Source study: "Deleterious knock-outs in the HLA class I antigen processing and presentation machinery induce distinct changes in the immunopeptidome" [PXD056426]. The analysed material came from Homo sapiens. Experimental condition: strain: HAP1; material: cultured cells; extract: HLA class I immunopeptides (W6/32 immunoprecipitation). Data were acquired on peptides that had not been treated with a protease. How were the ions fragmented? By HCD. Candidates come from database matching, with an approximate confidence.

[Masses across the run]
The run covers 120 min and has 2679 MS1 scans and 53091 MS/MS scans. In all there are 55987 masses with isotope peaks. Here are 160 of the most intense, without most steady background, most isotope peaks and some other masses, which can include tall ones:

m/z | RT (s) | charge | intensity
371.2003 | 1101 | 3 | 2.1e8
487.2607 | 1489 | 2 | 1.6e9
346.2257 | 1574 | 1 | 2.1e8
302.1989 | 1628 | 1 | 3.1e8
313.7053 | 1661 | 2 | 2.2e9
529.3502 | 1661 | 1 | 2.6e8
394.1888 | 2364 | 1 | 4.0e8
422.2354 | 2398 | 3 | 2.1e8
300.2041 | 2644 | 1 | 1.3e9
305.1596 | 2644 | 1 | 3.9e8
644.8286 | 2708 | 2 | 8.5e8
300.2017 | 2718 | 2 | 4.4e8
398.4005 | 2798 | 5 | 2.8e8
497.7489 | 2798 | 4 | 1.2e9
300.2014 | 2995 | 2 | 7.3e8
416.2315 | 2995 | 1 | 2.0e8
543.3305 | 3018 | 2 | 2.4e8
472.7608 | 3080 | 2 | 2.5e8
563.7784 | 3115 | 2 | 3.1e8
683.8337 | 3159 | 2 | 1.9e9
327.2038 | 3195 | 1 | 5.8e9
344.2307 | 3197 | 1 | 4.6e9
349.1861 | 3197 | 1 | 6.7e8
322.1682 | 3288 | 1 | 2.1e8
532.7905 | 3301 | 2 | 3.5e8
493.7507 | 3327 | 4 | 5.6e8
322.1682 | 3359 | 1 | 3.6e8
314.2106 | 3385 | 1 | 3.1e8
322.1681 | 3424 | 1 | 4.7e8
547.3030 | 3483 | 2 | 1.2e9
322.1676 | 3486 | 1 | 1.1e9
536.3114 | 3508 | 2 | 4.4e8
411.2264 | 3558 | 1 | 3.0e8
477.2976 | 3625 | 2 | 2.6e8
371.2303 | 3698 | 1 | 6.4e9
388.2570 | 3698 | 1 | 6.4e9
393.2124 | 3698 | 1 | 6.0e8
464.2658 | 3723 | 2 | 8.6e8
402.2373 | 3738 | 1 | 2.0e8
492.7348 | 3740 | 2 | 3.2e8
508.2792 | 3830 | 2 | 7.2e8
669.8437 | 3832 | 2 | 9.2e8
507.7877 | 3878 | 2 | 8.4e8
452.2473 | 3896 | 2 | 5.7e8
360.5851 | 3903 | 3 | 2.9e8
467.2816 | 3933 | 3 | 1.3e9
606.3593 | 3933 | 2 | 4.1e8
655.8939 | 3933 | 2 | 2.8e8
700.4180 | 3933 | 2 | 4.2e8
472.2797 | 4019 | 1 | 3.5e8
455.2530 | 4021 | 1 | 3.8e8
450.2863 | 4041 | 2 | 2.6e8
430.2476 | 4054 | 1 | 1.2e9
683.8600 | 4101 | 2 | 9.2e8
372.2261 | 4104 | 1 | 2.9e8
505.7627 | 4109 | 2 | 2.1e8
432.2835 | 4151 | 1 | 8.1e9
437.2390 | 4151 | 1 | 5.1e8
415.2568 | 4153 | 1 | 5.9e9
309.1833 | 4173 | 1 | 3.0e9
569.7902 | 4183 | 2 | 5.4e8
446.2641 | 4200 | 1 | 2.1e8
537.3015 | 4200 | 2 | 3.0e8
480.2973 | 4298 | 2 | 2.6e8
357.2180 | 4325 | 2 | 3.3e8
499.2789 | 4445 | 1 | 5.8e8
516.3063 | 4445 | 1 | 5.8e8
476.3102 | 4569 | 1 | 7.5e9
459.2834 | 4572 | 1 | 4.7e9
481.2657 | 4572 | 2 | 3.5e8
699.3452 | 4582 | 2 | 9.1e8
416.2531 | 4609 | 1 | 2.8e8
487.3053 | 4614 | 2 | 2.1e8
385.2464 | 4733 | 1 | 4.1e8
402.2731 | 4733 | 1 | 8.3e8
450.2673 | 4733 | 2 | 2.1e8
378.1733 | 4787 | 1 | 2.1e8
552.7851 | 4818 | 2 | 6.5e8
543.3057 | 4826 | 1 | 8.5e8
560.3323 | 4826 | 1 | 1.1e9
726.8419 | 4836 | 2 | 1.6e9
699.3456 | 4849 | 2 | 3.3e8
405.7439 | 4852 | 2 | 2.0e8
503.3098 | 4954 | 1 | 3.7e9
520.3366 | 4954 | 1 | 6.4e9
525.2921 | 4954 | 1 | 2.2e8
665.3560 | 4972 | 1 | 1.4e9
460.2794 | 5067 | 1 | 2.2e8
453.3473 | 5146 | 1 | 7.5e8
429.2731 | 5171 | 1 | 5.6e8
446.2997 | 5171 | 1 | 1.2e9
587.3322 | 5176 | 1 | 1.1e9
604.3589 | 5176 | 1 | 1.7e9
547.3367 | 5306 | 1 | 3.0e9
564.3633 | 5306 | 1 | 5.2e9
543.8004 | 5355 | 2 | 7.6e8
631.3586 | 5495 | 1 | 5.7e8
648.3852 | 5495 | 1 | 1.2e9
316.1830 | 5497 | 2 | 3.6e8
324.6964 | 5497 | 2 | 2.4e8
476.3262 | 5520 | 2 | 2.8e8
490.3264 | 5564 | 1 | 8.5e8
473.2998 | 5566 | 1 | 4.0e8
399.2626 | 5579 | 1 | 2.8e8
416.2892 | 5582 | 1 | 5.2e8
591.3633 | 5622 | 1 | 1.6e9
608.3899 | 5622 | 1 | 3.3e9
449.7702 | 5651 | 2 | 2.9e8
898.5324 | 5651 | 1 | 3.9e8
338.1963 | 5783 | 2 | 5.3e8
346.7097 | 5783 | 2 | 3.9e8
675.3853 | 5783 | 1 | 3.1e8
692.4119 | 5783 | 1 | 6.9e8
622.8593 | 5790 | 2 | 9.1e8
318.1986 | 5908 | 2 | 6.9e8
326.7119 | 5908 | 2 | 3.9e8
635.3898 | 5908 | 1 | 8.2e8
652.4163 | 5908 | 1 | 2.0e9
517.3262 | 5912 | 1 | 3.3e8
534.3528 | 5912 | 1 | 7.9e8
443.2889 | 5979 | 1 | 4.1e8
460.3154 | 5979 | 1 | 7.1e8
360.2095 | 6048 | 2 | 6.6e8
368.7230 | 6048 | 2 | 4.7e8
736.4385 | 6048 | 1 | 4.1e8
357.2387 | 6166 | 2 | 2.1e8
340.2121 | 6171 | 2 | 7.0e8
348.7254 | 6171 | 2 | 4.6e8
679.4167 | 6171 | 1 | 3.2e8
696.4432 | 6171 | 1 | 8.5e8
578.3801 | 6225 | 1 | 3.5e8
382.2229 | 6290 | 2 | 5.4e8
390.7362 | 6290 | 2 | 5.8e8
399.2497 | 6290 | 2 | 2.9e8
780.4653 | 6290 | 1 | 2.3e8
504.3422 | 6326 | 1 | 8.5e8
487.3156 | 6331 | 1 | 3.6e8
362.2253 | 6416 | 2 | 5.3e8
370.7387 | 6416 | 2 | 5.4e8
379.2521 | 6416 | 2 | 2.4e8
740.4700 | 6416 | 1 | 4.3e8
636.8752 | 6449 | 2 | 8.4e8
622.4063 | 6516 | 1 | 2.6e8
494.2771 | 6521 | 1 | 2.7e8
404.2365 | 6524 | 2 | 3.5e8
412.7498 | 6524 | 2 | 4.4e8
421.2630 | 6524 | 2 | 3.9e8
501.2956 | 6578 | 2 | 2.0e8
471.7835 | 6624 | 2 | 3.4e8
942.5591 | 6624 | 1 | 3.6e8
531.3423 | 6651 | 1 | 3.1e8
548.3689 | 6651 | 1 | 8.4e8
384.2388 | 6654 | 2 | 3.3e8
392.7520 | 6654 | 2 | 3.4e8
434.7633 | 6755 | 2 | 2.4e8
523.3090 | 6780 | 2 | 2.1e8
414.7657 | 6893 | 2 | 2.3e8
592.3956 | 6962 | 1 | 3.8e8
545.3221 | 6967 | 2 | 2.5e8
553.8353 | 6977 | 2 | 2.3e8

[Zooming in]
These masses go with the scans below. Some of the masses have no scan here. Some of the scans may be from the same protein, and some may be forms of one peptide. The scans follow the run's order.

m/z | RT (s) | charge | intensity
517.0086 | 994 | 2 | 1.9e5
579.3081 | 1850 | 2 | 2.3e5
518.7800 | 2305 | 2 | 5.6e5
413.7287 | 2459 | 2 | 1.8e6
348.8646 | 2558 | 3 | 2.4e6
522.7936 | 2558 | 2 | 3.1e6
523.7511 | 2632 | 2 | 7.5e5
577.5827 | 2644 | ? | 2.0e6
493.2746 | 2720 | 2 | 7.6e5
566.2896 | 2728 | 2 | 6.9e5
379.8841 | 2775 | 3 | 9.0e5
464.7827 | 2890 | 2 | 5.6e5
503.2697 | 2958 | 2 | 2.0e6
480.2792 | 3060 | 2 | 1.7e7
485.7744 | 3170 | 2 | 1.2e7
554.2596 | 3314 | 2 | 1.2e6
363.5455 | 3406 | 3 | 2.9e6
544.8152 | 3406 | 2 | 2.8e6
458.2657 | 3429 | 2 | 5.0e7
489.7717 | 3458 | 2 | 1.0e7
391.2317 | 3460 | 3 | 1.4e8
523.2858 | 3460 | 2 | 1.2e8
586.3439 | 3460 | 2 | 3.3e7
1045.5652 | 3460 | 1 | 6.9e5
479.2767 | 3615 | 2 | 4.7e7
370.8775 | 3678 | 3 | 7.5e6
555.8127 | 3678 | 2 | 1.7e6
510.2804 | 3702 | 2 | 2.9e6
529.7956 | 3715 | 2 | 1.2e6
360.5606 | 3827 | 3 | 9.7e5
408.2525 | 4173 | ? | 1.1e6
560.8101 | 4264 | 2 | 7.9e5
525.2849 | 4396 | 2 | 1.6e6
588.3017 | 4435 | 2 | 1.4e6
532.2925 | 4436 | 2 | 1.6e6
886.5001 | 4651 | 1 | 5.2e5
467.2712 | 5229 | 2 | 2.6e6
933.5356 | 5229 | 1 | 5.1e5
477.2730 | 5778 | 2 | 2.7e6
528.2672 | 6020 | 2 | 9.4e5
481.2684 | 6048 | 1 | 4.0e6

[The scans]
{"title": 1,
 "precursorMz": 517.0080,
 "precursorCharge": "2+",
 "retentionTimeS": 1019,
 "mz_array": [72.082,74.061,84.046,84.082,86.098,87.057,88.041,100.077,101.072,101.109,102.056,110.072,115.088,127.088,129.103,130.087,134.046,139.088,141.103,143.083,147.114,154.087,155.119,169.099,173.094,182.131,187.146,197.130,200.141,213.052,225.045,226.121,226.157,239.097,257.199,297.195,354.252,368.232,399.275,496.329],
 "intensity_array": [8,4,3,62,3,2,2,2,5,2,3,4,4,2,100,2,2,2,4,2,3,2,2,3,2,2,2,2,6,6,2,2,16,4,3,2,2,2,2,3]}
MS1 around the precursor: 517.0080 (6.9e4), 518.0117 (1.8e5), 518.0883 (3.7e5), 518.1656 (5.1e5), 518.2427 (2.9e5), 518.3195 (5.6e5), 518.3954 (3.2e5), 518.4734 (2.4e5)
Peak annotations: no assignments
Interpretation: unassigned

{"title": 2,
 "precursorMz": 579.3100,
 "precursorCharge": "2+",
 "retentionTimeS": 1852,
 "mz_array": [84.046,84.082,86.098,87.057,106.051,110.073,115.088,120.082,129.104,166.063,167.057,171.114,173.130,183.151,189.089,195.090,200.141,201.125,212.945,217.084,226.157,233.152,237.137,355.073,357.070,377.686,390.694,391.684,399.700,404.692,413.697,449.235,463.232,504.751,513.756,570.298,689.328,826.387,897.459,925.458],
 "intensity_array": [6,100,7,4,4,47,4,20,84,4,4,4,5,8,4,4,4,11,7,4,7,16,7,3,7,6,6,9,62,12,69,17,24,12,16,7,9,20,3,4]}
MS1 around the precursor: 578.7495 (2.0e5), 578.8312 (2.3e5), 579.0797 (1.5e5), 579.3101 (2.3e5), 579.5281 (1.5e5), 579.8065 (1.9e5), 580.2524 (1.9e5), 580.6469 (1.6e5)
Peak annotations:
- 84.05: imm E-H2O
- 86.10: imm L/I
- 110.07: imm H
- 189.09: a2
- 217.08: b2
- 233.15: y2
- 404.69: b7-H2O++
- 413.70: b7++
- 463.23: b8++
- 504.75: b9-H2O++
- 513.76: b9++
- 570.30: p-H2O++
- 689.33: b6
- 826.39: b7
- 897.46: a8
- 925.46: b8
Interpretation: SESRQTHVTL, 90%
From: Kelch-like protein 17 (KLHL17, Q6TDP4)

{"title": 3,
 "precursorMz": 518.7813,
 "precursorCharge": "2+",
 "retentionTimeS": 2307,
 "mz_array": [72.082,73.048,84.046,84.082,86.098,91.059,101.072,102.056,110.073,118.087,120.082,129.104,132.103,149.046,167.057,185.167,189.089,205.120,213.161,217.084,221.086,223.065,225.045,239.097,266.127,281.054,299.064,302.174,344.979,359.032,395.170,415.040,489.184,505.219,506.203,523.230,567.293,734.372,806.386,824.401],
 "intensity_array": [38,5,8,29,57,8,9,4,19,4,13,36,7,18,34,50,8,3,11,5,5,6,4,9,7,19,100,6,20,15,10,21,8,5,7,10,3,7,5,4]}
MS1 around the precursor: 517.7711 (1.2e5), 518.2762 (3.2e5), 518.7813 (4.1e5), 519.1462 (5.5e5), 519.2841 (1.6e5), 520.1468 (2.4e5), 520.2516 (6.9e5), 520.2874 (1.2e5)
Peak annotations:
- 72.08: imm V
- 84.05: imm E-H2O
- 86.10: imm L/I
- 101.07: imm Q
- 102.06: imm E
- 110.07: imm H
- 118.09: y1
- 185.17: a2
- 205.12: y2
- 213.16: b2
- 302.17: y3
- 395.17: internal QEH
- 523.23: internal QEHQ
- 567.29: y5
- 806.39: y7-H2O
- 824.40: y7
Interpretation: VIQEHQPSV, 99%
From: Catechol O-methyltransferase (COMT, P21964)

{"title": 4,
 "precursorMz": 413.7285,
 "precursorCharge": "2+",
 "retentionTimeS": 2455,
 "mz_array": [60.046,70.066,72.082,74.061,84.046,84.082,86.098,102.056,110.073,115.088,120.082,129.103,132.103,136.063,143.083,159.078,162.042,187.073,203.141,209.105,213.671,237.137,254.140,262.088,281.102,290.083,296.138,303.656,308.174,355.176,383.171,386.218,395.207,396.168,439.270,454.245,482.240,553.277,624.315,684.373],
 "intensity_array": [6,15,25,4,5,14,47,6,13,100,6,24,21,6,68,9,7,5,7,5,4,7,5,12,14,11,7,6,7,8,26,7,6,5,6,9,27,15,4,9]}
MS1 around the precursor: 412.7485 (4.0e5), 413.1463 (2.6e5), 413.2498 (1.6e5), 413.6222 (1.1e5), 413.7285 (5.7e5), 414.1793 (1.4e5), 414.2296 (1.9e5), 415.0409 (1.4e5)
Peak annotations:
- 60.05: imm S
- 72.08: imm V
- 86.10: imm L/I
- 110.07: imm H
- 115.09: a2
- 132.10: y1
- 143.08: b2
- 159.08: internal AS
- 203.14: y2
- 209.11: internal AH
- 237.14: internal HV
- 296.14: internal SAH
- 303.66: b7-H2O++
- 308.17: internal AHV
- 383.17: internal SSAH
- 395.21: internal SAHV
- 439.27: y4
- 624.32: b7
- 684.37: y7
Interpretation: AASSAHVAL, 99%
From: Sharpin (SHARPIN, Q9H0F6)

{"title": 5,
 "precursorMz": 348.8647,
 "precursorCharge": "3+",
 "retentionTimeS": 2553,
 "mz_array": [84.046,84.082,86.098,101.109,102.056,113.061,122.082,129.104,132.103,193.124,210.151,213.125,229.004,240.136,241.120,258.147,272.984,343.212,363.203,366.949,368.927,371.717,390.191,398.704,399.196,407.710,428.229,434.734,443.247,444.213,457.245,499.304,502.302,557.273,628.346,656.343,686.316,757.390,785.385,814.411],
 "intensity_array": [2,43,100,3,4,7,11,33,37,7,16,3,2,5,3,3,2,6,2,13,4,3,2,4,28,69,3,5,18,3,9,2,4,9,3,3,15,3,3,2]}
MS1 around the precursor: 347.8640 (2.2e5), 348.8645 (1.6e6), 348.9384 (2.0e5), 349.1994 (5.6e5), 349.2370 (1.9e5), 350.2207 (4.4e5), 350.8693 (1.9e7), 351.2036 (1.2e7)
Peak annotations:
- 84.05: imm E-H2O
- 84.08: imm K-NH3
- 86.10: imm L/I
- 101.11: a1
- 102.06: imm E
- 132.10: y1
- 240.14: b2-H2O
- 241.12: b2-NH3
- 258.15: b2
- 398.70: b7-H2O++
- 399.20: b7-NH3++
- 407.71: b7++
- 428.23: internal GVRD
- 444.21: b4
- 457.25: b8++
- 502.30: y4
- 814.41: b7
Interpretation: KEEGVRDVL, 99%
From: Isoleucine--tRNA ligase, cytoplasmic (IARS1, P41252)

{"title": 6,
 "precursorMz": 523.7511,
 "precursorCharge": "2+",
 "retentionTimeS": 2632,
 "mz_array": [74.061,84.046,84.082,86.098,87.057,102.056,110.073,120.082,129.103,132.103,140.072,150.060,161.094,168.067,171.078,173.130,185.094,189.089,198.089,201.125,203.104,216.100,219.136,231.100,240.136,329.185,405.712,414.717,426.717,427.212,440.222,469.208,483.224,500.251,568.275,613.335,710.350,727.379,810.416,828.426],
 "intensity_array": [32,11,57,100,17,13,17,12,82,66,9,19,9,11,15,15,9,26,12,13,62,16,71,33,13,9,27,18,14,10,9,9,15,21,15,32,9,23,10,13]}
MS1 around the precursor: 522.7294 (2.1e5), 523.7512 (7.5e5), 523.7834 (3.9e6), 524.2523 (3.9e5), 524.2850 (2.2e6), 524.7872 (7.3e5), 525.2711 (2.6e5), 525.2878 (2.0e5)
Peak annotations:
- 74.06: a1
- 84.05: imm E-H2O
- 102.06: imm E
- 110.07: imm H
- 150.06: y1
- 203.10: a2
- 231.10: b2
- 440.22: b8-H2O++
- 568.28: y5-H2O
Interpretation: TEETTHVVM, 75%; AAPDNVEM(+15.99)AL, 10%
From: Breast cancer type 1 susceptibility protein (BRCA1, P38398), if the peptide is right

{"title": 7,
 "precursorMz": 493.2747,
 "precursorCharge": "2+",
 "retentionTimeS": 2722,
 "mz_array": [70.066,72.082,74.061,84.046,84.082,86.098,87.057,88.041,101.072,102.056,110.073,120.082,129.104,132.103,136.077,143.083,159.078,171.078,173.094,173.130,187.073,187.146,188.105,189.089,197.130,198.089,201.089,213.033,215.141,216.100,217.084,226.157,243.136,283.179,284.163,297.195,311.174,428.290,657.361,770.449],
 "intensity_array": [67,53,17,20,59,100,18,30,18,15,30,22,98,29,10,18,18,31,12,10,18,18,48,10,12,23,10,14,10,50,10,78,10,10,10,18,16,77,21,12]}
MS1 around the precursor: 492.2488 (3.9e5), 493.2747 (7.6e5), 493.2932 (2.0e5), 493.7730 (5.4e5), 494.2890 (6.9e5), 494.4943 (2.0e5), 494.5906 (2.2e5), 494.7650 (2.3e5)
Peak annotations:
- 70.07: imm P
- 74.06: imm T
- 84.08: imm K-NH3
- 86.10: imm L/I
- 87.06: a1
- 88.04: imm D
- 132.10: y1
- 187.15: internal TI-CO
- 188.11: a2
- 197.13: internal TI-H2O
- 198.09: b2-H2O
- 215.14: internal TI
- 216.10: b2
- 226.16: internal PK
- 297.20: internal PKA
- 311.17: b3-H2O
- 428.29: y4
- 657.36: y6
- 770.45: y7
Interpretation: NTINDPKAL, 98%
From: KN motif and ankyrin repeat domain-containing protein 1 (KANK1, Q14678)

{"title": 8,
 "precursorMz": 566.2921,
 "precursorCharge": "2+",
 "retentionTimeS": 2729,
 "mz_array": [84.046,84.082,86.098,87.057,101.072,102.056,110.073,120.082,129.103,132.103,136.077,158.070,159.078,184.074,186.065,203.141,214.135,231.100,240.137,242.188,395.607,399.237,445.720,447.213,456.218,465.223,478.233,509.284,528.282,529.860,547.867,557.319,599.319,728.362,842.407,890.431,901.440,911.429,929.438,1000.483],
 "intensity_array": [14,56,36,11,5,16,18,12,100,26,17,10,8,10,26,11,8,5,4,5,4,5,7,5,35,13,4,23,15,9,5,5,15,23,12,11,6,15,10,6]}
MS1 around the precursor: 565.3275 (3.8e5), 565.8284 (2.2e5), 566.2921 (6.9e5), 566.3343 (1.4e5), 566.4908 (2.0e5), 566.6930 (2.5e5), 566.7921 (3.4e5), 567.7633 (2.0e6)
Peak annotations:
- 84.05: imm E-H2O
- 86.10: imm L/I
- 87.06: imm N
- 102.06: imm E
- 132.10: y1
- 203.14: y2
- 399.24: b3
- 456.22: b8-H2O++
- 465.22: b8++
- 528.28: b4
- 599.32: b5
- 728.36: b6
- 842.41: b7
- 901.44: a8
- 911.43: b8-H2O
- 929.44: b8
- 1000.48: b9
Interpretation: RELEAENSAL, 99%
From: Nck-associated protein 5-like (NCKAP5L, Q9HCH0)

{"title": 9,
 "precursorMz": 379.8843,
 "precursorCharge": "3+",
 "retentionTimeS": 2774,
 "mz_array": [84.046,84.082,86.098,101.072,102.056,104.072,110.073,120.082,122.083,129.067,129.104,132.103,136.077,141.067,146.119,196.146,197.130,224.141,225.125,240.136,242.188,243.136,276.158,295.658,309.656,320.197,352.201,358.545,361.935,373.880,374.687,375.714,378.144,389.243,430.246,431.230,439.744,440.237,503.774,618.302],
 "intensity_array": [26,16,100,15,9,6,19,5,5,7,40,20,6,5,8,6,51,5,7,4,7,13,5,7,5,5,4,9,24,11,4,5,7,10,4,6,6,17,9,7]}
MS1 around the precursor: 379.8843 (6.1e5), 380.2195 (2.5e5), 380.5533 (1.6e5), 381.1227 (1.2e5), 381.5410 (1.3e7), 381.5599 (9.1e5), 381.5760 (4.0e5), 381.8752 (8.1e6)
Peak annotations:
- 84.05: imm E-H2O
- 84.08: imm K-NH3
- 86.10: imm L/I
- 101.07: a1
- 102.06: imm E
- 110.07: imm H
- 132.10: y1
- 224.14: b2-H2O
- 225.13: b2-NH3
- 242.19: internal IK
- 243.14: y2-H2O
- 309.66: b5-H2O++
- 320.20: y5++
- 352.20: b3-H2O
- 373.88: p-H2O+++
- 375.71: y6-H2O++
- 389.24: y3
- 430.25: b7-H2O++
- 439.74: y7-H2O++
- 440.24: y7-NH3++
- 503.77: b8++
- 618.30: b5-H2O
Interpretation: QLQEHIKEL, 90%
From: Histone deacetylase 9 (HDAC9, Q9UKV0)

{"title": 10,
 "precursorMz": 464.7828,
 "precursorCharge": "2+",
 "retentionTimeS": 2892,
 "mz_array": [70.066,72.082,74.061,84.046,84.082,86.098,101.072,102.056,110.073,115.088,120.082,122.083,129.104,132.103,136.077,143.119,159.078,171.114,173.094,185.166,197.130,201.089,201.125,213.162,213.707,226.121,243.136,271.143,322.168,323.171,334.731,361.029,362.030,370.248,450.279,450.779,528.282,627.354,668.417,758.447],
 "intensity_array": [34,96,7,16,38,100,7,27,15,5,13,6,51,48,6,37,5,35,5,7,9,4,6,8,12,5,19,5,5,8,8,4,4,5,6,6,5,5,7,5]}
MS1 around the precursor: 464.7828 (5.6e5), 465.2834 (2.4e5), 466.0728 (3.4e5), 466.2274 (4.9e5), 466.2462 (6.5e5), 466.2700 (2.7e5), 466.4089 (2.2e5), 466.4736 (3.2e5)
Peak annotations:
- 72.08: imm V
- 84.05: imm E-H2O
- 84.08: imm K-NH3
- 86.10: imm L/I
- 101.07: imm Q
- 102.06: imm E
- 132.10: y1
- 143.12: a2
- 171.11: b2
- 243.14: y2-H2O
- 370.25: internal KIQ
- 668.42: b6
- 758.45: y6
Interpretation: VAKIQQEI, 40%; VAVKAAQEL, 15%; something else, 45%

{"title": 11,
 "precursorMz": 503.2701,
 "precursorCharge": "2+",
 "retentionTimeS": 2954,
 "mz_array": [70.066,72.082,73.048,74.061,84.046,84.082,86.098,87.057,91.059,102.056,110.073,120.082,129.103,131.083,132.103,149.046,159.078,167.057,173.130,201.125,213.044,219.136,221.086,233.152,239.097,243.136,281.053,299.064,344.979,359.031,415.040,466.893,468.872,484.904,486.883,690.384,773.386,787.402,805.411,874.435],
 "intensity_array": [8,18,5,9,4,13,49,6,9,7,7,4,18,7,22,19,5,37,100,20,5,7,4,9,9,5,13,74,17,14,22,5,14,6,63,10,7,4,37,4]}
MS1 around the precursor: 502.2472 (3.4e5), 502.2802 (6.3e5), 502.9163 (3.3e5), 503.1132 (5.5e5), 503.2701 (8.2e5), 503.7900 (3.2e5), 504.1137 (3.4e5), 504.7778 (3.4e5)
Peak annotations:
- 74.06: imm T
- 84.05: imm E-H2O
- 86.10: imm L/I
- 102.06: imm E
- 132.10: y1
- 173.13: a2
- 201.13: b2
- 233.15: y2
- 690.38: y6
- 773.39: b7
- 787.40: y7-H2O
- 805.41: y7
- 874.44: b8
Interpretation: SLDARTETL, 99%
From: NELL2-interacting cell ontogeny regulator 1 (NICOL1, Q5BLP8)

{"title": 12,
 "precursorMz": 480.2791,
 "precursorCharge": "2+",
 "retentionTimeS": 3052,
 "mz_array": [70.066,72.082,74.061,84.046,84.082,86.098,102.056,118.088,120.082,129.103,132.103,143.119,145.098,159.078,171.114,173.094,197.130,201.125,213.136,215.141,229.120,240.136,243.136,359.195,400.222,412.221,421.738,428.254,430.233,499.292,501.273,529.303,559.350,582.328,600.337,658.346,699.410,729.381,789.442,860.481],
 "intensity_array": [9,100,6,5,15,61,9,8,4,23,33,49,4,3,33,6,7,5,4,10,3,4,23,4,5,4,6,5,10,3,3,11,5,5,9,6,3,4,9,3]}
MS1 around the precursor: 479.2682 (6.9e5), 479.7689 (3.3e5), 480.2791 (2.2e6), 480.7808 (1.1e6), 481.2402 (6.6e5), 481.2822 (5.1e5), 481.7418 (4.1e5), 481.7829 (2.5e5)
Peak annotations:
- 72.08: imm V
- 74.06: imm T
- 84.05: imm E-H2O
- 84.08: imm K-NH3
- 86.10: imm L/I
- 102.06: imm E
- 132.10: y1
- 143.12: a2
- 145.10: internal AT-CO
- 171.11: b2
- 173.09: internal AT
- 201.13: internal VE-CO
- 229.12: internal VE
- 243.14: y2-H2O
- 359.20: internal TEK
- 421.74: y8-H2O++
- 428.25: internal EKAV
- 430.23: internal ATEK
- 529.30: b5
- 559.35: y5
- 582.33: b6-H2O
- 600.34: b6
- 699.41: b7
- 789.44: y7
- 860.48: y8
Interpretation: VATEKAVEL, 99%
From: Transketolase (TKT, P29401)

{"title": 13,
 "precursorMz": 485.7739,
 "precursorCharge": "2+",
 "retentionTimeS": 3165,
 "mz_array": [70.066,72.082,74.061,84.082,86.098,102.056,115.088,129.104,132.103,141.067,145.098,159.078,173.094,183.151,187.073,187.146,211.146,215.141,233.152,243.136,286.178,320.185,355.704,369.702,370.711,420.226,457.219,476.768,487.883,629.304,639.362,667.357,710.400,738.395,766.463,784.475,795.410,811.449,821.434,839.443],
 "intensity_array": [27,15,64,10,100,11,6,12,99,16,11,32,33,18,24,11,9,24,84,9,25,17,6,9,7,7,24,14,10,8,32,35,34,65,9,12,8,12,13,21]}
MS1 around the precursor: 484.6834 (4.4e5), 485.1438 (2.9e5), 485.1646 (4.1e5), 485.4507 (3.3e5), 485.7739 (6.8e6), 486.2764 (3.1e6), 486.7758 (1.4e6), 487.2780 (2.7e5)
Peak annotations:
- 70.07: imm P
- 74.06: imm T
- 86.10: imm L/I
- 102.06: imm E
- 132.10: y1
- 145.10: internal AT-CO
- 159.08: a2
- 173.09: internal AT
- 183.15: internal PI-CO
- 187.07: b2
- 211.15: internal PI
- 215.14: y2-H2O
- 233.15: y2
- 286.18: y3-H2O
- 369.70: b7++
- 420.23: b8++
- 457.22: b4
- 476.77: p-H2O++
- 639.36: a6
- 667.36: b6
- 710.40: a7
- 738.40: b7
- 766.46: y7-H2O
- 784.48: y7
- 811.45: a8
- 821.43: b8-H2O
- 839.44: b8
Interpretation: GENRPIATL, 99%
From: SUMO-interacting motif-containing protein 1 (SIMC1, Q8NDZ2)

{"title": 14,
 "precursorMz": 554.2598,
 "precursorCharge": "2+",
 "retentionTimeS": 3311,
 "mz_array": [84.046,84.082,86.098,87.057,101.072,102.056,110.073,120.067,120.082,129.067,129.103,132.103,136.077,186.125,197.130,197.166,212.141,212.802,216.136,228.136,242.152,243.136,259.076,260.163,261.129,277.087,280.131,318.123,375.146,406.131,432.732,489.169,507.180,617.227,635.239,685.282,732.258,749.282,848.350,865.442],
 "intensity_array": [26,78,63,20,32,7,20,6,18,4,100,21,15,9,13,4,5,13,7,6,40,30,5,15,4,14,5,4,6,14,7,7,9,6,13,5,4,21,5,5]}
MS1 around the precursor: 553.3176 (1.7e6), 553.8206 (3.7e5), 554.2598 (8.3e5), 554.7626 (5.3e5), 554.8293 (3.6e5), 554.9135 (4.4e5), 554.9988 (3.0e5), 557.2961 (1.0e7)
Peak annotations:
- 84.05: imm E-H2O
- 86.10: imm L/I
- 87.06: imm N
- 101.07: imm Q
- 102.06: imm E
- 132.10: y1
- 242.15: y2-H2O
- 243.14: y2-NH3
- 259.08: b2-H2O
- 260.16: y2
- 277.09: b2
- 406.13: b3
- 489.17: b4-H2O
- 507.18: b4
- 617.23: b5-H2O
- 635.24: b5
- 685.28: b6-CH4SO
- 732.26: b6-NH3
- 749.28: b6
- 848.35: b7
Interpretation: M(+15.99)EETQNVQL, 99%
From: Vacuolar protein sorting-associated protein 37B (VPS37B, Q9H9H4)

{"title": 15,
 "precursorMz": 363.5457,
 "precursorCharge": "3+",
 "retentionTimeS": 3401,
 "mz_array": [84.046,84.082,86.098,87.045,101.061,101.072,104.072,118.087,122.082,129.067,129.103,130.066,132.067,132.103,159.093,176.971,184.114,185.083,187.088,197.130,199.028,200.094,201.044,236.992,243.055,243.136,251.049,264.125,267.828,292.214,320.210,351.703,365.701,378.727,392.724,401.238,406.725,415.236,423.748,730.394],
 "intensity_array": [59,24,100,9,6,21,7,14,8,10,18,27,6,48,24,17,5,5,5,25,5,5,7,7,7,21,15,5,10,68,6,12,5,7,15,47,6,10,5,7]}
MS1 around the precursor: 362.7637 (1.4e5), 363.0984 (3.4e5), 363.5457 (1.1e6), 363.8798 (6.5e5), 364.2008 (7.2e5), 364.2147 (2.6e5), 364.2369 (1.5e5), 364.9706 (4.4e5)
Peak annotations:
- 84.05: imm E-H2O
- 84.08: imm K-NH3
- 86.10: imm L/I
- 101.07: imm Q
- 132.10: y1
- 159.09: imm W
- 243.14: y2-NH3
- 365.70: b6++
- 406.73: b7-NH3++
- 415.24: b7++
- 730.39: b6
Interpretation: KEKGTWVQL, 90%
From: Large ribosomal subunit protein eL21 (RPL21, P46778)

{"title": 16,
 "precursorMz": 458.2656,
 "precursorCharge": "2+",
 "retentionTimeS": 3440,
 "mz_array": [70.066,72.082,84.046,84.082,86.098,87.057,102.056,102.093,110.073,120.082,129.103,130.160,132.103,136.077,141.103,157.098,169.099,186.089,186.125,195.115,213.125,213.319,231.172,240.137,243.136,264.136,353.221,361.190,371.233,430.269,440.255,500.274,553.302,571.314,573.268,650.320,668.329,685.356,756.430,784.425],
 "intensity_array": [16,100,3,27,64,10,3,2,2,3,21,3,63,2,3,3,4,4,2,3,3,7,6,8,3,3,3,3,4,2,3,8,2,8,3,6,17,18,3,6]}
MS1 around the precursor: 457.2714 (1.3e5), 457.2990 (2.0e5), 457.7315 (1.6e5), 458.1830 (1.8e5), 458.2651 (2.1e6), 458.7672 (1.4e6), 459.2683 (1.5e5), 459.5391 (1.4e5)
Peak annotations:
- 72.08: imm V
- 84.05: imm E-H2O
- 84.08: imm K-NH3
- 86.10: imm L/I
- 87.06: imm N
- 102.06: imm E
- 132.10: y1
- 186.09: internal AN
- 231.17: y2
- 240.14: b2-H2O
- 243.14: internal EL
- 353.22: b3-H2O
- 371.23: b3
- 500.27: b4
- 553.30: b5-H2O
- 571.31: b5
- 668.33: b6-NH3
- 685.36: b6
- 756.43: a7
- 784.43: b7
Interpretation: KELEANVL, 95%
From: Structural maintenance of chromosomes protein 4 (SMC4, Q9NTJ3)

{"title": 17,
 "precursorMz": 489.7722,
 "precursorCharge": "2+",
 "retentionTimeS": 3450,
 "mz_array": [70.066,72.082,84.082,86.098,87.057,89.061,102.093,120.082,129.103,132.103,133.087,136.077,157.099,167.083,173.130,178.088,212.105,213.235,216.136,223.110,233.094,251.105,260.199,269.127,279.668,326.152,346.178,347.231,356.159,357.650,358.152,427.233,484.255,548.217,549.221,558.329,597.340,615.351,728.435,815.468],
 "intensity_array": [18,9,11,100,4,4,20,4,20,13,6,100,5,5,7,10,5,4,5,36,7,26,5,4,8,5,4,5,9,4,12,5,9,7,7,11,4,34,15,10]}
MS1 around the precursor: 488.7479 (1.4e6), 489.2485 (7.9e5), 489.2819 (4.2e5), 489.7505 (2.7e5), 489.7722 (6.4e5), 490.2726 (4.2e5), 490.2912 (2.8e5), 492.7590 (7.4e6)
Peak annotations:
- 70.07: imm P
- 84.08: imm K-NH3
- 86.10: imm L/I
- 87.06: imm N
- 132.10: y1
- 136.08: imm Y
- 212.11: internal PN
- 216.14: internal SK
- 223.11: a2
- 233.09: b2-H2O
- 251.11: b2
- 260.20: y2
- 269.13: internal GPN
- 279.67: y5++
- 346.18: b3-H2O
- 347.23: y3
- 356.16: internal GPNS
- 427.23: internal PNSK
- 558.33: y5
- 597.34: y6-H2O
- 615.35: y6
- 728.44: y7
- 815.47: y8
Interpretation: YSIGPNSKL, 99%
From: Ubiquitin-like protein 4A (UBL4A, P11441)

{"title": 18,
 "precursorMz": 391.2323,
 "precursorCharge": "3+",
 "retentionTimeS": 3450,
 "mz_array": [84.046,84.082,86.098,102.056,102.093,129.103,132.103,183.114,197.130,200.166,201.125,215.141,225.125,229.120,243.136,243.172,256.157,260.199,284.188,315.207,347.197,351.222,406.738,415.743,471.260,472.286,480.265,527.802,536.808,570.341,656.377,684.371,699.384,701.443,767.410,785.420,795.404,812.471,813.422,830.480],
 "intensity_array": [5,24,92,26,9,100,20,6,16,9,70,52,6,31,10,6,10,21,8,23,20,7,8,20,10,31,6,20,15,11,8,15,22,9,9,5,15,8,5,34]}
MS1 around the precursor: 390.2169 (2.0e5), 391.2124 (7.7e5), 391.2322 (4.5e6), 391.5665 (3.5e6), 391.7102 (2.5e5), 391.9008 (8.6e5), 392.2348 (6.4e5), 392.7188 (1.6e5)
Peak annotations:
- 84.05: imm E-H2O
- 84.08: imm K-NH3
- 86.10: imm L/I
- 102.06: imm E
- 132.10: y1
- 201.13: a2
- 215.14: internal EI-CO
- 225.13: internal EI-H2O
- 229.12: b2
- 243.14: internal EI
- 243.17: y2-NH3
- 260.20: y2
- 351.22: y6++
- 406.74: y7-H2O++
- 415.74: y7++
- 472.29: y8++
- 527.80: y9-H2O++
- 536.81: y9++
- 701.44: y6
- 785.42: a7
- 795.40: b7-H2O
- 812.47: y7-H2O
- 813.42: b7
- 830.48: y7
Interpretation: VEIEERGVKL, 99%
From: Septin-2 (SEPTIN2, Q15019)

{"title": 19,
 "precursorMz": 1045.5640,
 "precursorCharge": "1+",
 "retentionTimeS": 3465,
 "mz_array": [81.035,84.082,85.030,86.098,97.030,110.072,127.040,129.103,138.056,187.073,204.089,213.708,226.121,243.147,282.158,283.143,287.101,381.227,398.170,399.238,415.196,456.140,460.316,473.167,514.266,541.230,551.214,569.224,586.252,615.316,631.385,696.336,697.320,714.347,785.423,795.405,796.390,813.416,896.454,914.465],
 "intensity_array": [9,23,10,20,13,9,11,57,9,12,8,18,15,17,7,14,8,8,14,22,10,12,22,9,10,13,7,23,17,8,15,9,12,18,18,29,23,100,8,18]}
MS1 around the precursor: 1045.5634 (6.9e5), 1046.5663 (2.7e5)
Peak annotations:
- 84.08: imm K-NH3
- 86.10: imm L/I
- 187.07: b2
- 243.15: internal NK
- 287.10: internal DGN
- 399.24: internal GNKV
- 415.20: internal DGNK
- 460.32: y4
- 569.22: b6-NH3
- 586.25: b6
- 631.39: y6
- 696.34: b7-H2O
- 697.32: b7-NH3
- 714.35: b7
- 785.42: a8
- 795.41: b8-H2O
- 796.39: b8-NH3
- 813.42: b8
- 896.45: b9-H2O
- 914.47: b9
Interpretation: GEIDGNKVTL, 99%
From: Nucleolin (NCL, P19338)

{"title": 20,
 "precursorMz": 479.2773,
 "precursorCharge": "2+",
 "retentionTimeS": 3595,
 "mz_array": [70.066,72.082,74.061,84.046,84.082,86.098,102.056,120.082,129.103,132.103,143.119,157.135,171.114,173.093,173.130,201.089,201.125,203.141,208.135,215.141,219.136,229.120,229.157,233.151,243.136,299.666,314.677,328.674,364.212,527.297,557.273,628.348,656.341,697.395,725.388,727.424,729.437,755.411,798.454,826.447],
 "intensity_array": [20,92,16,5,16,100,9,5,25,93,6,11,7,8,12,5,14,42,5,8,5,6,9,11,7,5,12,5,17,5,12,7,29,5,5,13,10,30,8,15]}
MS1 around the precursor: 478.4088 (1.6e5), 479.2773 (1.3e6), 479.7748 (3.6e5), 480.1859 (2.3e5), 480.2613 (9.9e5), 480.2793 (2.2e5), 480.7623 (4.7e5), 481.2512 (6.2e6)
Peak annotations:
- 72.08: imm V
- 84.05: imm E-H2O
- 86.10: imm L/I
- 102.06: imm E
- 132.10: y1
- 143.12: internal VA-CO
- 171.11: internal VA
- 201.13: a2
- 203.14: y2
- 229.12: b2
- 328.67: b6++
- 557.27: b5
- 628.35: a6
- 656.34: b6
- 727.42: a7
- 729.44: y7
- 755.41: b7
- 798.45: a8
- 826.45: b8
Interpretation: VEGRDVVAL, 99%
From: Hexokinase-2 (HK2, P52789)

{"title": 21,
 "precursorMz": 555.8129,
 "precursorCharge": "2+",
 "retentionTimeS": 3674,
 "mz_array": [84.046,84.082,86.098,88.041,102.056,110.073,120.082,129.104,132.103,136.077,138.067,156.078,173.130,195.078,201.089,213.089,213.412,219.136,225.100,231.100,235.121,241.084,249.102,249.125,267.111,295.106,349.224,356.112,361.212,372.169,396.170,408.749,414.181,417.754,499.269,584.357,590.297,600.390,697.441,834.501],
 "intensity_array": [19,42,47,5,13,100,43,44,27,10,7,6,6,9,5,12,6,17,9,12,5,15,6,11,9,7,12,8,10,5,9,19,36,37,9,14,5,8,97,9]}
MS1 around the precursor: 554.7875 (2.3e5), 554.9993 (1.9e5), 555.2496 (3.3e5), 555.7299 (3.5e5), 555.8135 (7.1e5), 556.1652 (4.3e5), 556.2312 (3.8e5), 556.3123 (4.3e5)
Peak annotations:
- 84.05: imm E-H2O
- 86.10: imm L/I
- 102.06: imm E
- 110.07: imm H
- 120.08: imm F
- 132.10: y1
- 235.12: internal HP
- 249.10: internal EH-H2O
- 249.13: a2
- 267.11: internal EH
- 349.22: y6++
- 396.17: b3-H2O
- 414.18: b3
- 417.75: y7++
- 600.39: y5
- 697.44: y6
- 834.50: y7
Interpretation: FEHPNVVRL, 99%
From: Cyclin-dependent kinase 4 (CDK4, P11802) (or a close relative)

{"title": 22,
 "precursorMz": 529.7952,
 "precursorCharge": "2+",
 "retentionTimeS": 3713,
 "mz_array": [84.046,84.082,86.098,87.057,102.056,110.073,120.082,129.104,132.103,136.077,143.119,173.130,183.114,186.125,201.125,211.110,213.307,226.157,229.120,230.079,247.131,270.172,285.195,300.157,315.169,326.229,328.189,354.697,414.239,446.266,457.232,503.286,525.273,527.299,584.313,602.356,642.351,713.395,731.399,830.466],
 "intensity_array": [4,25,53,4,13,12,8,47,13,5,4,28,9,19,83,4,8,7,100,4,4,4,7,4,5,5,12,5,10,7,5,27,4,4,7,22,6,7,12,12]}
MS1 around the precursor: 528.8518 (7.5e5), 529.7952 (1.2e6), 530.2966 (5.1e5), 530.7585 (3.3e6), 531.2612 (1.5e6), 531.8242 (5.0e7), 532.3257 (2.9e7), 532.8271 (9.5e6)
Peak annotations:
- 84.05: imm E-H2O
- 84.08: imm K-NH3
- 86.10: imm L/I
- 102.06: imm E
- 132.10: y1
- 186.13: internal GK
- 201.13: a2
- 211.11: b2-H2O
- 229.12: b2
- 285.20: internal VGK
- 300.16: y3-H2O
- 315.17: internal GKE
- 328.19: b3
- 414.24: internal EVGK
- 446.27: y4
- 457.23: b4
- 503.29: y5
- 602.36: y6
- 713.40: y7-H2O
- 731.40: y7
- 830.47: y8
Interpretation: VEVEVGKEGL, 99%
From: Metal transporter CNNM1 (CNNM1, Q9NRU3)

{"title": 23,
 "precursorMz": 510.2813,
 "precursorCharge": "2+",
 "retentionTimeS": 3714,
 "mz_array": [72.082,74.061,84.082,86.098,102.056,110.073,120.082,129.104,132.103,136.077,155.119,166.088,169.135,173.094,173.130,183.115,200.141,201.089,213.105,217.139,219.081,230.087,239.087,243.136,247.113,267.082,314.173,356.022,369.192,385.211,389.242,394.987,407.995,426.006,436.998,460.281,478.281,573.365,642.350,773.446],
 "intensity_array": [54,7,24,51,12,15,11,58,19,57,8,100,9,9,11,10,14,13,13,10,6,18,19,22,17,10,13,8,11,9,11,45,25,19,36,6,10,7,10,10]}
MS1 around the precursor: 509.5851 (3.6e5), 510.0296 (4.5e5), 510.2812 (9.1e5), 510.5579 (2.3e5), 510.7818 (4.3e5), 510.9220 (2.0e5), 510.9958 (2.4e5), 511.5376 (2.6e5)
Peak annotations:
- 72.08: imm V
- 84.08: imm K-NH3
- 86.10: imm L/I
- 102.06: imm E
- 132.10: y1
- 183.12: b2-CH4SO
- 243.14: y2-H2O
- 247.11: b2
- 314.17: internal AEL
- 385.21: internal AELA
- 389.24: y3
- 460.28: y4
- 478.28: p-CH4SO++
- 573.37: y5
- 773.45: y7
Interpretation: VM(+15.99)AELAKEL, 99%
From: Glutaredoxin-3 (GLRX3, O76003)

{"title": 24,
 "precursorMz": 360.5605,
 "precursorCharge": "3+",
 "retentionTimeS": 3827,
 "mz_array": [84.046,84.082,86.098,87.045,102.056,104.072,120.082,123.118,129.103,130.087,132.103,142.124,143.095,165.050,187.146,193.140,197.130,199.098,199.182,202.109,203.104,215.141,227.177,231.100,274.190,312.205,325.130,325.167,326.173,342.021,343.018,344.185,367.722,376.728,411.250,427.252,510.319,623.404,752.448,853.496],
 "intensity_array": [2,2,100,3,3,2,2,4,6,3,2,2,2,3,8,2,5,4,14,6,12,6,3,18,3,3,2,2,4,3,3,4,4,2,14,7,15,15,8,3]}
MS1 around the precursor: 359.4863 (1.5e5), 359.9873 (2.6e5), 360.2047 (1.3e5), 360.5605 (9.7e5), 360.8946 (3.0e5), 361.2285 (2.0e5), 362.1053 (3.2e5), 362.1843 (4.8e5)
Peak annotations:
- 84.05: imm E-H2O
- 86.10: imm L/I
- 102.06: imm E
- 132.10: y1
- 187.15: internal LT-CO
- 197.13: internal LT-H2O
- 199.18: a2
- 203.10: internal TE-CO
- 215.14: internal LT
- 227.18: b2
- 231.10: internal TE
- 312.21: y5++
- 326.17: internal LTE-H2O
- 344.19: internal LTE
- 367.72: y6-H2O++
- 376.73: y6++
- 427.25: y7++
- 510.32: y4
- 623.40: y5
- 752.45: y6
- 853.50: y7
Interpretation: LLTELHQLI, 55%; something else, 45%
From: SAGA-associated factor 29 (SGF29, Q96ES7), if the peptide is right

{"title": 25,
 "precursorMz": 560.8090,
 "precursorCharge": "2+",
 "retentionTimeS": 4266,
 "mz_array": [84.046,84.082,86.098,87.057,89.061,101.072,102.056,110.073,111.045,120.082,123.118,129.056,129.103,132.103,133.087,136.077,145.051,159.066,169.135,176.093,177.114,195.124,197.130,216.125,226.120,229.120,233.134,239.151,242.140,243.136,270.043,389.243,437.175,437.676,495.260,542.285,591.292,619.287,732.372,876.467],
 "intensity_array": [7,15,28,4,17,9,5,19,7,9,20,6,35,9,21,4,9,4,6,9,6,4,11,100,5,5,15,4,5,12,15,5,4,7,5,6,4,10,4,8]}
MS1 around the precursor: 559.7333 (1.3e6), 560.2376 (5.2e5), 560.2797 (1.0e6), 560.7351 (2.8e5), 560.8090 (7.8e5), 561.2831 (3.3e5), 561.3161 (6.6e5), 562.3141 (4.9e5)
Compared with scan 9, this peptide measures about 17.03 Da lighter. The peaks in common include scan 9's y1 and y3. Shifted by that mass, divided by the ion's charge: that scan's b8++ to 495.26.
Peak annotations:
- 84.05: a1
- 84.08: imm K-NH3
- 86.10: imm L/I
- 101.07: imm Q
- 102.06: imm E
- 110.07: imm H
- 132.10: y1
- 197.13: a2
- 243.14: y2-H2O
- 389.24: y3
- 495.26: b8++
- 591.29: a5
- 619.29: b5
- 732.37: b6
Interpretation: (-17.03)-QLQEHIKEL, 90%
From: Histone deacetylase 9 (HDAC9, Q9UKV0)

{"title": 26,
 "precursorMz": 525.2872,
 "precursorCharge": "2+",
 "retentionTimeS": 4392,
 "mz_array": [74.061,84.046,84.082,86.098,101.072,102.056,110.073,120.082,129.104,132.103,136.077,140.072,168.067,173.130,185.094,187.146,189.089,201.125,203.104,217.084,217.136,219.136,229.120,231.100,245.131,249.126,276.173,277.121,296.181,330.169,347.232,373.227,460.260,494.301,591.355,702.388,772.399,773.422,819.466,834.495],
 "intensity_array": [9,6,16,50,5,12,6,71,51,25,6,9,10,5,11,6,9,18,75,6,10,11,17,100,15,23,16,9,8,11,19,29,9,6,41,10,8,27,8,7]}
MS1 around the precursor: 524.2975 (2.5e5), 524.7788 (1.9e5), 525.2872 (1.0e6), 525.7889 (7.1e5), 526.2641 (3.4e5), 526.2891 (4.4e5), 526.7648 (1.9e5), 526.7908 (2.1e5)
Peak annotations:
- 74.06: a1
- 84.05: imm E-H2O
- 84.08: imm K-NH3
- 86.10: imm L/I
- 102.06: imm E
- 120.08: imm F
- 132.10: y1
- 201.13: y2-H2O
- 203.10: a2
- 217.14: internal PF-CO
- 219.14: y2
- 229.12: internal EV
- 231.10: b2
- 245.13: internal PF
- 276.17: internal FK
- 296.18: y5++
- 330.17: b3
- 347.23: y3
- 373.23: internal PFK
- 460.26: internal PFKS
- 494.30: y4
- 591.36: y5
- 702.39: y6-H2O
- 819.47: y7
Interpretation: TEVEPFKSL, 99%
From: Metal transporter CNNM1 (CNNM1, Q9NRU3)

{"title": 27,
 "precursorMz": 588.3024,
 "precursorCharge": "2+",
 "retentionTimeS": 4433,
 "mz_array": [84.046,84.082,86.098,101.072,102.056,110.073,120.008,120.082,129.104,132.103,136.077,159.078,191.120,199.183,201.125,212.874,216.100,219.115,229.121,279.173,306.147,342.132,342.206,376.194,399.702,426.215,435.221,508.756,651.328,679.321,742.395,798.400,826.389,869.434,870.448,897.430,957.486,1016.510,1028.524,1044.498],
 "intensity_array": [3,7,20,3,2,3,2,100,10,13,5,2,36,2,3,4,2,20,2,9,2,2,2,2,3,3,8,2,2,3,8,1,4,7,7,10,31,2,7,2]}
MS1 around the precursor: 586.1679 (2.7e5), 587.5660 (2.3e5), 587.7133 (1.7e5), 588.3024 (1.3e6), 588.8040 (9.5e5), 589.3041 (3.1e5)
Peak annotations:
- 84.05: imm Q-NH3
- 86.10: imm L/I
- 101.07: imm Q
- 120.08: imm F
- 132.10: y1
- 136.08: imm Y
- 159.08: internal AS
- 191.12: a2
- 216.10: internal SQ
- 219.12: b2
- 279.17: y2
- 306.15: b3
- 742.40: y6
- 869.43: a8
- 870.45: y7
- 897.43: b8
- 957.49: y8
- 1016.51: a9
- 1028.52: y9
- 1044.50: b9
Interpretation: FASQSRGYFL, 99%
From: Neuromedin-U (NMU, P48645)

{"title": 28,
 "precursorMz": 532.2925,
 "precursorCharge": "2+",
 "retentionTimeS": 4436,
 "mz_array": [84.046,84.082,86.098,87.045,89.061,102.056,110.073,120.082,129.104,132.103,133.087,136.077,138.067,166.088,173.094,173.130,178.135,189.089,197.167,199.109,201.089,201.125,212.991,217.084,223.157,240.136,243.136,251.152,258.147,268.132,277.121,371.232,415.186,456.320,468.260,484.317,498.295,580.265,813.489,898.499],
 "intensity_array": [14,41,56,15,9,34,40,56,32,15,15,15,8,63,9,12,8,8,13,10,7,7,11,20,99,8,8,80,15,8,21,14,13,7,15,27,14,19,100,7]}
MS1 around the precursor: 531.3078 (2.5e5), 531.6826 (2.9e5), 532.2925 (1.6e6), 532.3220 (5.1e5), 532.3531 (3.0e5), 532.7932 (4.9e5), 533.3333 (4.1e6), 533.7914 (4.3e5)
Peak annotations:
- 84.05: imm E-H2O
- 84.08: imm K-NH3
- 86.10: imm L/I
- 102.06: imm E
- 120.08: imm F
- 166.09: y1
- 240.14: b2-H2O
- 258.15: b2
- 277.12: y2-H2O
- 371.23: b3
- 415.19: internal PTSE
- 456.32: a4
- 484.32: b4
- 580.27: y5
- 898.50: b8
Interpretation: KEIIPTSEF, 99%
From: E3 ubiquitin-protein ligase TRIP12 (TRIP12, Q14669)

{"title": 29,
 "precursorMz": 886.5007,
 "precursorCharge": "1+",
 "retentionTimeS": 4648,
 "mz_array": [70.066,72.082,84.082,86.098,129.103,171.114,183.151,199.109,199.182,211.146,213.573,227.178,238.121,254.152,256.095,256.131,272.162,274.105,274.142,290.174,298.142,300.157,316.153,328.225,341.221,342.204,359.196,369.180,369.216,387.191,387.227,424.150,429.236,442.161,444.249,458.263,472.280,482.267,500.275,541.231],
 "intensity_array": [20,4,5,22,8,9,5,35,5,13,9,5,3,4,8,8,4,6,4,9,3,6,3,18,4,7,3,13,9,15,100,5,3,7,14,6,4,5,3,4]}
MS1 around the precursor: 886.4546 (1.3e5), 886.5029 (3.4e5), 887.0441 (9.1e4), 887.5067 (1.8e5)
Peak annotations:
- 70.07: imm P
- 86.10: imm L/I
- 171.11: y2-H2O
- 199.11: internal PT
- 199.18: a2
- 227.18: b2
- 238.12: internal SAP-H2O
- 256.10: internal DSA-H2O
- 256.13: internal SAP
- 272.16: y3-H2O
- 274.11: internal DSA
- 290.17: y3
- 298.14: internal LDS-H2O
- 316.15: internal LDS
- 342.20: b3
- 369.22: y4-H2O
- 387.19: internal LDSA
- 387.23: y4
- 429.24: b4
- 458.26: y5
- 472.28: a5
- 482.27: b5-H2O
- 500.28: b5
Interpretation: ILDSAPTGI, 75%; IDSALPSAL, 25%
From: E3 ubiquitin-protein ligase MIB1 (MIB1, Q86YT6), if the peptide is right

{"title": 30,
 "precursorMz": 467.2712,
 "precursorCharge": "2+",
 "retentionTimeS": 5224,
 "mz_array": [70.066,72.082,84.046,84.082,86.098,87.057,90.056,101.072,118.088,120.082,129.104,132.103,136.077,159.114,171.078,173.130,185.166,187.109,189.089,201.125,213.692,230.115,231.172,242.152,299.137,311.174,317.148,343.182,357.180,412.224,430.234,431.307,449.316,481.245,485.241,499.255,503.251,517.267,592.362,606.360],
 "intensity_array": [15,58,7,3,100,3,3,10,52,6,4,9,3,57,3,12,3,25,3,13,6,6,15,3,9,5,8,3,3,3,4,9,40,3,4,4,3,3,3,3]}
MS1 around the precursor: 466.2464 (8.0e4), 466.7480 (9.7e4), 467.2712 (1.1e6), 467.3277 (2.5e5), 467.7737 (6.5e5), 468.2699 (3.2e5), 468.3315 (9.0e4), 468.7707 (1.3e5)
Peak annotations:
- 72.08: imm V
- 86.10: imm L/I
- 132.10: y1
- 159.11: internal SV-CO
- 173.13: internal VT-CO
- 187.11: internal SV
- 201.13: internal VT
- 230.12: b3
- 231.17: y2
- 299.14: b4-H2O
- 317.15: b4
- 485.24: b6-H2O
- 503.25: b6
Interpretation: ASASVSVTVL, 85%; something else, 15%

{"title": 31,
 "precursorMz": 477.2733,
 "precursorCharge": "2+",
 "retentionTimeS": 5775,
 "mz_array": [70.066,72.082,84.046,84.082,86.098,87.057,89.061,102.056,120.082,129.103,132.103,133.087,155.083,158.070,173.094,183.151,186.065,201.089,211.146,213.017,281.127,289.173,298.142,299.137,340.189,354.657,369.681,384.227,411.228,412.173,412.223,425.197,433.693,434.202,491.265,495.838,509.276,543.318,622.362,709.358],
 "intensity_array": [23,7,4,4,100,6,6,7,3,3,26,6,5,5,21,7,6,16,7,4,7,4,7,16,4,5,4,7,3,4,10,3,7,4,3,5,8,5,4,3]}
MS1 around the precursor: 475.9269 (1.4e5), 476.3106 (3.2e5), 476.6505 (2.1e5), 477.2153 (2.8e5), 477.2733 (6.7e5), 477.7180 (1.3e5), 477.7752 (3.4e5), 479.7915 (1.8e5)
Peak annotations:
- 70.07: imm P
- 84.05: imm E-H2O
- 86.10: imm L/I
- 87.06: imm N
- 102.06: imm E
- 132.10: y1
- 173.09: a2
- 183.15: internal PL-CO
- 201.09: b2
- 211.15: internal PL
- 281.13: internal PSN-H2O
- 298.14: b3
- 299.14: internal PSN
- 340.19: internal EPL
- 411.23: b4
- 412.22: internal LPSN
- 509.28: internal PLPSN
- 543.32: y5
- 622.36: internal PLPSNI
- 709.36: b7
Interpretation: AEPLPSNIL, 99%
From: Ubiquitin-conjugating enzyme E2 J2 (UBE2J2, Q8N2K1)

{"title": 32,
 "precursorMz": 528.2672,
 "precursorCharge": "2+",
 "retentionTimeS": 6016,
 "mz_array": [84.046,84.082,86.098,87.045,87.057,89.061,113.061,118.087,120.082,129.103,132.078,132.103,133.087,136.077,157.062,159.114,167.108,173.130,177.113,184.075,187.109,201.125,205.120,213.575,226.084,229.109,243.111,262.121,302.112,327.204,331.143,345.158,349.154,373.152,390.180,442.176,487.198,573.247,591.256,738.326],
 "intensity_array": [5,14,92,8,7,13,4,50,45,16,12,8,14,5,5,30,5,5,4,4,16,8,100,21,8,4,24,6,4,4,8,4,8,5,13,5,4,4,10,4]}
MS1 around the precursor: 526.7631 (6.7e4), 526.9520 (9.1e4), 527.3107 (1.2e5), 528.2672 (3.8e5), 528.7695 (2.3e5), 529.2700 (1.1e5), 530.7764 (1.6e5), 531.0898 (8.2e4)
Peak annotations:
- 84.05: imm Q-NH3
- 86.10: imm L/I
- 87.06: a1
- 118.09: y1
- 120.08: imm F
- 173.13: internal IS-CO
- 187.11: y2-H2O
- 201.13: internal IS
- 205.12: y2
- 226.08: b2-NH3
- 243.11: b2
- 262.12: internal FN
- 331.14: internal FNS-H2O
- 349.15: internal FNS
- 373.15: b3-NH3
- 390.18: b3
- 487.20: b4-NH3
- 573.25: b5-H2O
- 591.26: b5
- 738.33: b6
Interpretation: NQFNSFISV, 99%
From: SCY1-like protein 2 (SCYL2, Q6P3W7)

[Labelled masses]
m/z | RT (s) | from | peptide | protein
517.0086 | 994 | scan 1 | unknown | -
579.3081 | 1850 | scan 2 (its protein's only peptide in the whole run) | SESRQTHVTL | KLHL17 (rests on one peptide)
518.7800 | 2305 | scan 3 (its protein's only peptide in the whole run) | VIQEHQPSV | COMT (rests on one peptide)
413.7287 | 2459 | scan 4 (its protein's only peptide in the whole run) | AASSAHVAL | SHARPIN (rests on one peptide)
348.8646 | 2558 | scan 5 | KEEGVRDVL | IARS1
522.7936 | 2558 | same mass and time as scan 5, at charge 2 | KEEGVRDVL | IARS1
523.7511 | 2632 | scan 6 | TEETTHVVM (uncertain) | BRCA1, if the peptide is right
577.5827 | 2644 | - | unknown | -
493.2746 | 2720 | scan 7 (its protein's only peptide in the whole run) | NTINDPKAL | KANK1 (rests on one peptide)
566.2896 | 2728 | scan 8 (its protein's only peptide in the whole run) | RELEAENSAL | NCKAP5L (rests on one peptide)
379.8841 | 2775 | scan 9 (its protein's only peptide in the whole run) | QLQEHIKEL | HDAC9 (rests on one peptide)
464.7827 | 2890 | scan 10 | VAKIQQEI (only a guess) | -
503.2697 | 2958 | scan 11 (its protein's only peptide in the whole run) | SLDARTETL | NICOL1 (rests on one peptide)
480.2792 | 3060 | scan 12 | VATEKAVEL | TKT
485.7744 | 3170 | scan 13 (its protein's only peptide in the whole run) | GENRPIATL | SIMC1 (rests on one peptide)
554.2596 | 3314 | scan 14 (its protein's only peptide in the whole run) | M(+15.99)EETQNVQL | VPS37B (rests on one peptide)
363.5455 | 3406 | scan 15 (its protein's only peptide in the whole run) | KEKGTWVQL | RPL21 (rests on one peptide)
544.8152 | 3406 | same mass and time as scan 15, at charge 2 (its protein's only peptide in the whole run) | KEKGTWVQL | RPL21 (rests on one peptide)
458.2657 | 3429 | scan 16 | KELEANVL | SMC4
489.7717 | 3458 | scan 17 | YSIGPNSKL | UBL4A
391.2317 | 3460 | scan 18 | VEIEERGVKL | SEPTIN2
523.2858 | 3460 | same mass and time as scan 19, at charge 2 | GEIDGNKVTL | NCL
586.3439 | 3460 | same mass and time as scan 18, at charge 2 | VEIEERGVKL | SEPTIN2
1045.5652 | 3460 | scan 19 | GEIDGNKVTL | NCL
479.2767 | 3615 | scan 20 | VEGRDVVAL | HK2
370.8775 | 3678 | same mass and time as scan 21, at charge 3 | FEHPNVVRL | CDK4 (or a close relative)
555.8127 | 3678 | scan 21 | FEHPNVVRL | CDK4 (or a close relative)
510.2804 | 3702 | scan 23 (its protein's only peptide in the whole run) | VM(+15.99)AELAKEL | GLRX3 (rests on one peptide)
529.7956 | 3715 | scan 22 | VEVEVGKEGL | CNNM1
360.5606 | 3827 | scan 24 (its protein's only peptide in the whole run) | LLTELHQLI (uncertain) | SGF29, if the peptide is right (rests on one peptide)
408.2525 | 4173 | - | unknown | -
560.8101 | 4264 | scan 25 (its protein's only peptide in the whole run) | (-17.03)-QLQEHIKEL | HDAC9 (rests on one peptide)
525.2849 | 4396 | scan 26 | TEVEPFKSL | CNNM1
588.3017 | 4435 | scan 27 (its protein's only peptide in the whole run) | FASQSRGYFL | NMU (rests on one peptide)
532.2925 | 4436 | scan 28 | KEIIPTSEF | TRIP12
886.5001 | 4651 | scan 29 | ILDSAPTGI (uncertain) | MIB1, if the peptide is right
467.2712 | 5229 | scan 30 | ASASVSVTVL | -
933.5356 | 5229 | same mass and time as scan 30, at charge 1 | ASASVSVTVL | -
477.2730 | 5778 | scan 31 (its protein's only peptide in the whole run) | AEPLPSNIL | UBE2J2 (rests on one peptide)
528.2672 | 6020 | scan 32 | NQFNSFISV | SCYL2
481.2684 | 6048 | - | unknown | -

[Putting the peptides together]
- Scans 22 and 26: 2 peptides of Metal transporter CNNM1 (CNNM1, Q9NRU3). These scans cover residues 619-627 and 679-688 of its 951 residues.